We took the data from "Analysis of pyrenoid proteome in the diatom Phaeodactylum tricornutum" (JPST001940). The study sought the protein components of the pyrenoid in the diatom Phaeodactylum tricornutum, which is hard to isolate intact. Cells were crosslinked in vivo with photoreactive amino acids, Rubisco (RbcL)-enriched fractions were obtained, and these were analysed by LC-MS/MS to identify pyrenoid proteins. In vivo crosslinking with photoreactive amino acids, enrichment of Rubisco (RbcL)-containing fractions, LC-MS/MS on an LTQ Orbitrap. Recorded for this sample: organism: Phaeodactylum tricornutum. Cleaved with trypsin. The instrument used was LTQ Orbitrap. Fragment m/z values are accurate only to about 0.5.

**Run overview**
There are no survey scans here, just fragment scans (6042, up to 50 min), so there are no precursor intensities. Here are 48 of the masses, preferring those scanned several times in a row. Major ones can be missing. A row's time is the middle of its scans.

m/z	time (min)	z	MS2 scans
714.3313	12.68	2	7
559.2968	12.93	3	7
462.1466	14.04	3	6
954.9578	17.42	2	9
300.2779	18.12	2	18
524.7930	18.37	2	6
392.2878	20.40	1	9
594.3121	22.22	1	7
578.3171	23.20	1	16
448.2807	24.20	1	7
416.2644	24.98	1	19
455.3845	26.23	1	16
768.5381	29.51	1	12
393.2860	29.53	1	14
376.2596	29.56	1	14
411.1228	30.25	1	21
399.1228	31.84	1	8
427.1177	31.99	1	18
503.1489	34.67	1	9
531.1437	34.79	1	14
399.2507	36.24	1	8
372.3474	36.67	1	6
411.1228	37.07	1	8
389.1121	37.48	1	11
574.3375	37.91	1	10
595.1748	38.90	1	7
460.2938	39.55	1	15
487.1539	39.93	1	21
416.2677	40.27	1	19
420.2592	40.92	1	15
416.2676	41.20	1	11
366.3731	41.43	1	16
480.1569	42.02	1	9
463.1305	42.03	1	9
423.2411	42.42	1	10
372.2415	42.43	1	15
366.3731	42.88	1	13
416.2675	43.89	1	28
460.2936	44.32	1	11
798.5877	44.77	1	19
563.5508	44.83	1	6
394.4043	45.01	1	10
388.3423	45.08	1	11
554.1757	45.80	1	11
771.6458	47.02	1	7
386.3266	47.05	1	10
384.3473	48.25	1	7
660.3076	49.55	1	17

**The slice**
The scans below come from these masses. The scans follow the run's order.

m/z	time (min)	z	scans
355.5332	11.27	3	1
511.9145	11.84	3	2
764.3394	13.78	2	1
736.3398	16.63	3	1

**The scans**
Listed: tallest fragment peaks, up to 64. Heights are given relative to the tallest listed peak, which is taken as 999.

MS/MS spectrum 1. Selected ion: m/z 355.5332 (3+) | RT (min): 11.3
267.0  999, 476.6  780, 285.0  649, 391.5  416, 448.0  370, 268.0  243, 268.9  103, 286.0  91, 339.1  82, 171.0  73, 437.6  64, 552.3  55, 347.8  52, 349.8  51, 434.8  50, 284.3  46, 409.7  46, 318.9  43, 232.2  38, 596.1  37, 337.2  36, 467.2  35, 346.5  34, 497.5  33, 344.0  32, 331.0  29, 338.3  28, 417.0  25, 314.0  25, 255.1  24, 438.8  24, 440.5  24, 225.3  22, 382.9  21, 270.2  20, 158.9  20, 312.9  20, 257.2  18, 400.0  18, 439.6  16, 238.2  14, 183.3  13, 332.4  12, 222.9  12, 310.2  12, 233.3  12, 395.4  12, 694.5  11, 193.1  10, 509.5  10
Fragment matches: b2 171.0; y2 232.2; b3 284.3; y6-NH3++ or y6-H2O++ 339.1; y6++ 347.8; y7++ 391.5; y8++ 448.0; y9++ 476.6
Sequence: LGLSGKNYGR
Confidence: secure

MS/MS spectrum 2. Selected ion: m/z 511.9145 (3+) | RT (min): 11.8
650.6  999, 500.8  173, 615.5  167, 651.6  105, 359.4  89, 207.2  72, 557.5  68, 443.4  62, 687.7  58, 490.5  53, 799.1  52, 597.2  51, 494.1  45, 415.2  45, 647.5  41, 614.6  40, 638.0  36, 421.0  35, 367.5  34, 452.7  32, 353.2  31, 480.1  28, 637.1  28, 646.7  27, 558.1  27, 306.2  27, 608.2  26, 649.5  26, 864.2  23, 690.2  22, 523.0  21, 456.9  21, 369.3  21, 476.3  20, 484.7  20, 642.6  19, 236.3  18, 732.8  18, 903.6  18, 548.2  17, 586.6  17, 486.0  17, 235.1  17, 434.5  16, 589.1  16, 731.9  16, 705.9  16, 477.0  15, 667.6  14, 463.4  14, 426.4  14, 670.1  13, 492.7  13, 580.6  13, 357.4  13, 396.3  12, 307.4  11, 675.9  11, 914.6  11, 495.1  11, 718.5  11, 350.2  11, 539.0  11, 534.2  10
Fragment matches: a2 207.2; b3 306.2; y8++ 443.4; y9++ 500.8; b6 649.5; y12++ 650.6
Sequence: AYADIDGAPEERAR
Confidence: secure

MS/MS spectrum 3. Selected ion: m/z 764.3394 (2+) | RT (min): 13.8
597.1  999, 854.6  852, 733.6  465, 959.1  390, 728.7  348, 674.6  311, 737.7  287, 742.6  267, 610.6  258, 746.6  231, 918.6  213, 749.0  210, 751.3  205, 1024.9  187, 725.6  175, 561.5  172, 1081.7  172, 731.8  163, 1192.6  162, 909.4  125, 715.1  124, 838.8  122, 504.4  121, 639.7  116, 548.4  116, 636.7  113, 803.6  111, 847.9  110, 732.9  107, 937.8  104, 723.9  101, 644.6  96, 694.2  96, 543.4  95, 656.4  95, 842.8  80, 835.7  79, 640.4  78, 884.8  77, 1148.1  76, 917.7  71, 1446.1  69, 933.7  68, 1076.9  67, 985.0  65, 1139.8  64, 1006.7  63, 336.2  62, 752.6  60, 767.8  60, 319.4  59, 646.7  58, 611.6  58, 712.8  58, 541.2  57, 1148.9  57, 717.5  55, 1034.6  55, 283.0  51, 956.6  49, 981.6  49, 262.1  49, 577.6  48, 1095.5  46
Fragment matches: y3 319.4; b3 336.2; b5 504.4; b6-H2O 543.4; y10++ 548.4; b6 561.5; y11++ 597.1; y5 610.6; y5 isotope 611.6; b7 674.6; y6 725.6; b8 803.6; y7 854.6; b9 918.6; y9-H2O 1006.7; b10 1081.7
Sequence: YGDPAGLEDYQGSR
Confidence: secure

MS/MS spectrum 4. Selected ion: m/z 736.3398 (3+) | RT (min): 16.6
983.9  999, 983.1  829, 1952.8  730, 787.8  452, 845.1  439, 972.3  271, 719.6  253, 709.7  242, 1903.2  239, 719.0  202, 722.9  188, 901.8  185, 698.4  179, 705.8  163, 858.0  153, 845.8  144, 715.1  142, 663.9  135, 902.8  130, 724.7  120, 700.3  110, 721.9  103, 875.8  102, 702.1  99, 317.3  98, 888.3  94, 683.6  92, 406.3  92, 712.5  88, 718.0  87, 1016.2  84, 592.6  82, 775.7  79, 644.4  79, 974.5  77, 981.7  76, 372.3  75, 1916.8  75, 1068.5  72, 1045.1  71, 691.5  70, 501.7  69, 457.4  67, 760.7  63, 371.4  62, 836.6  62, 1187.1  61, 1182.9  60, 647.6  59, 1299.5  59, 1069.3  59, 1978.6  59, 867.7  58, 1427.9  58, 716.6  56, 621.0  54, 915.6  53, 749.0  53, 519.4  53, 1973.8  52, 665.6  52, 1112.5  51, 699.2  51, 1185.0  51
Fragment matches: b3 406.3; y11+++ 457.4; b4 519.4; y10++ 592.6; y17+++ 698.4; b12-H2O++ 721.9; y13++ 787.8; y14++ 845.1; y15++ 901.8; y16++ 983.1; y9 1068.5; y9 isotope 1069.3
Sequence: NKYIDFGWDSFSDEEKAR
Confidence: probable

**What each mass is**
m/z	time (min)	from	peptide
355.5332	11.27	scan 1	LGLSGKNYGR
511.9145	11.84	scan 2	AYADIDGAPEERAR
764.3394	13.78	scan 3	YGDPAGLEDYQGSR
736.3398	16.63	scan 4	NKYIDFGWDSFSDEEKAR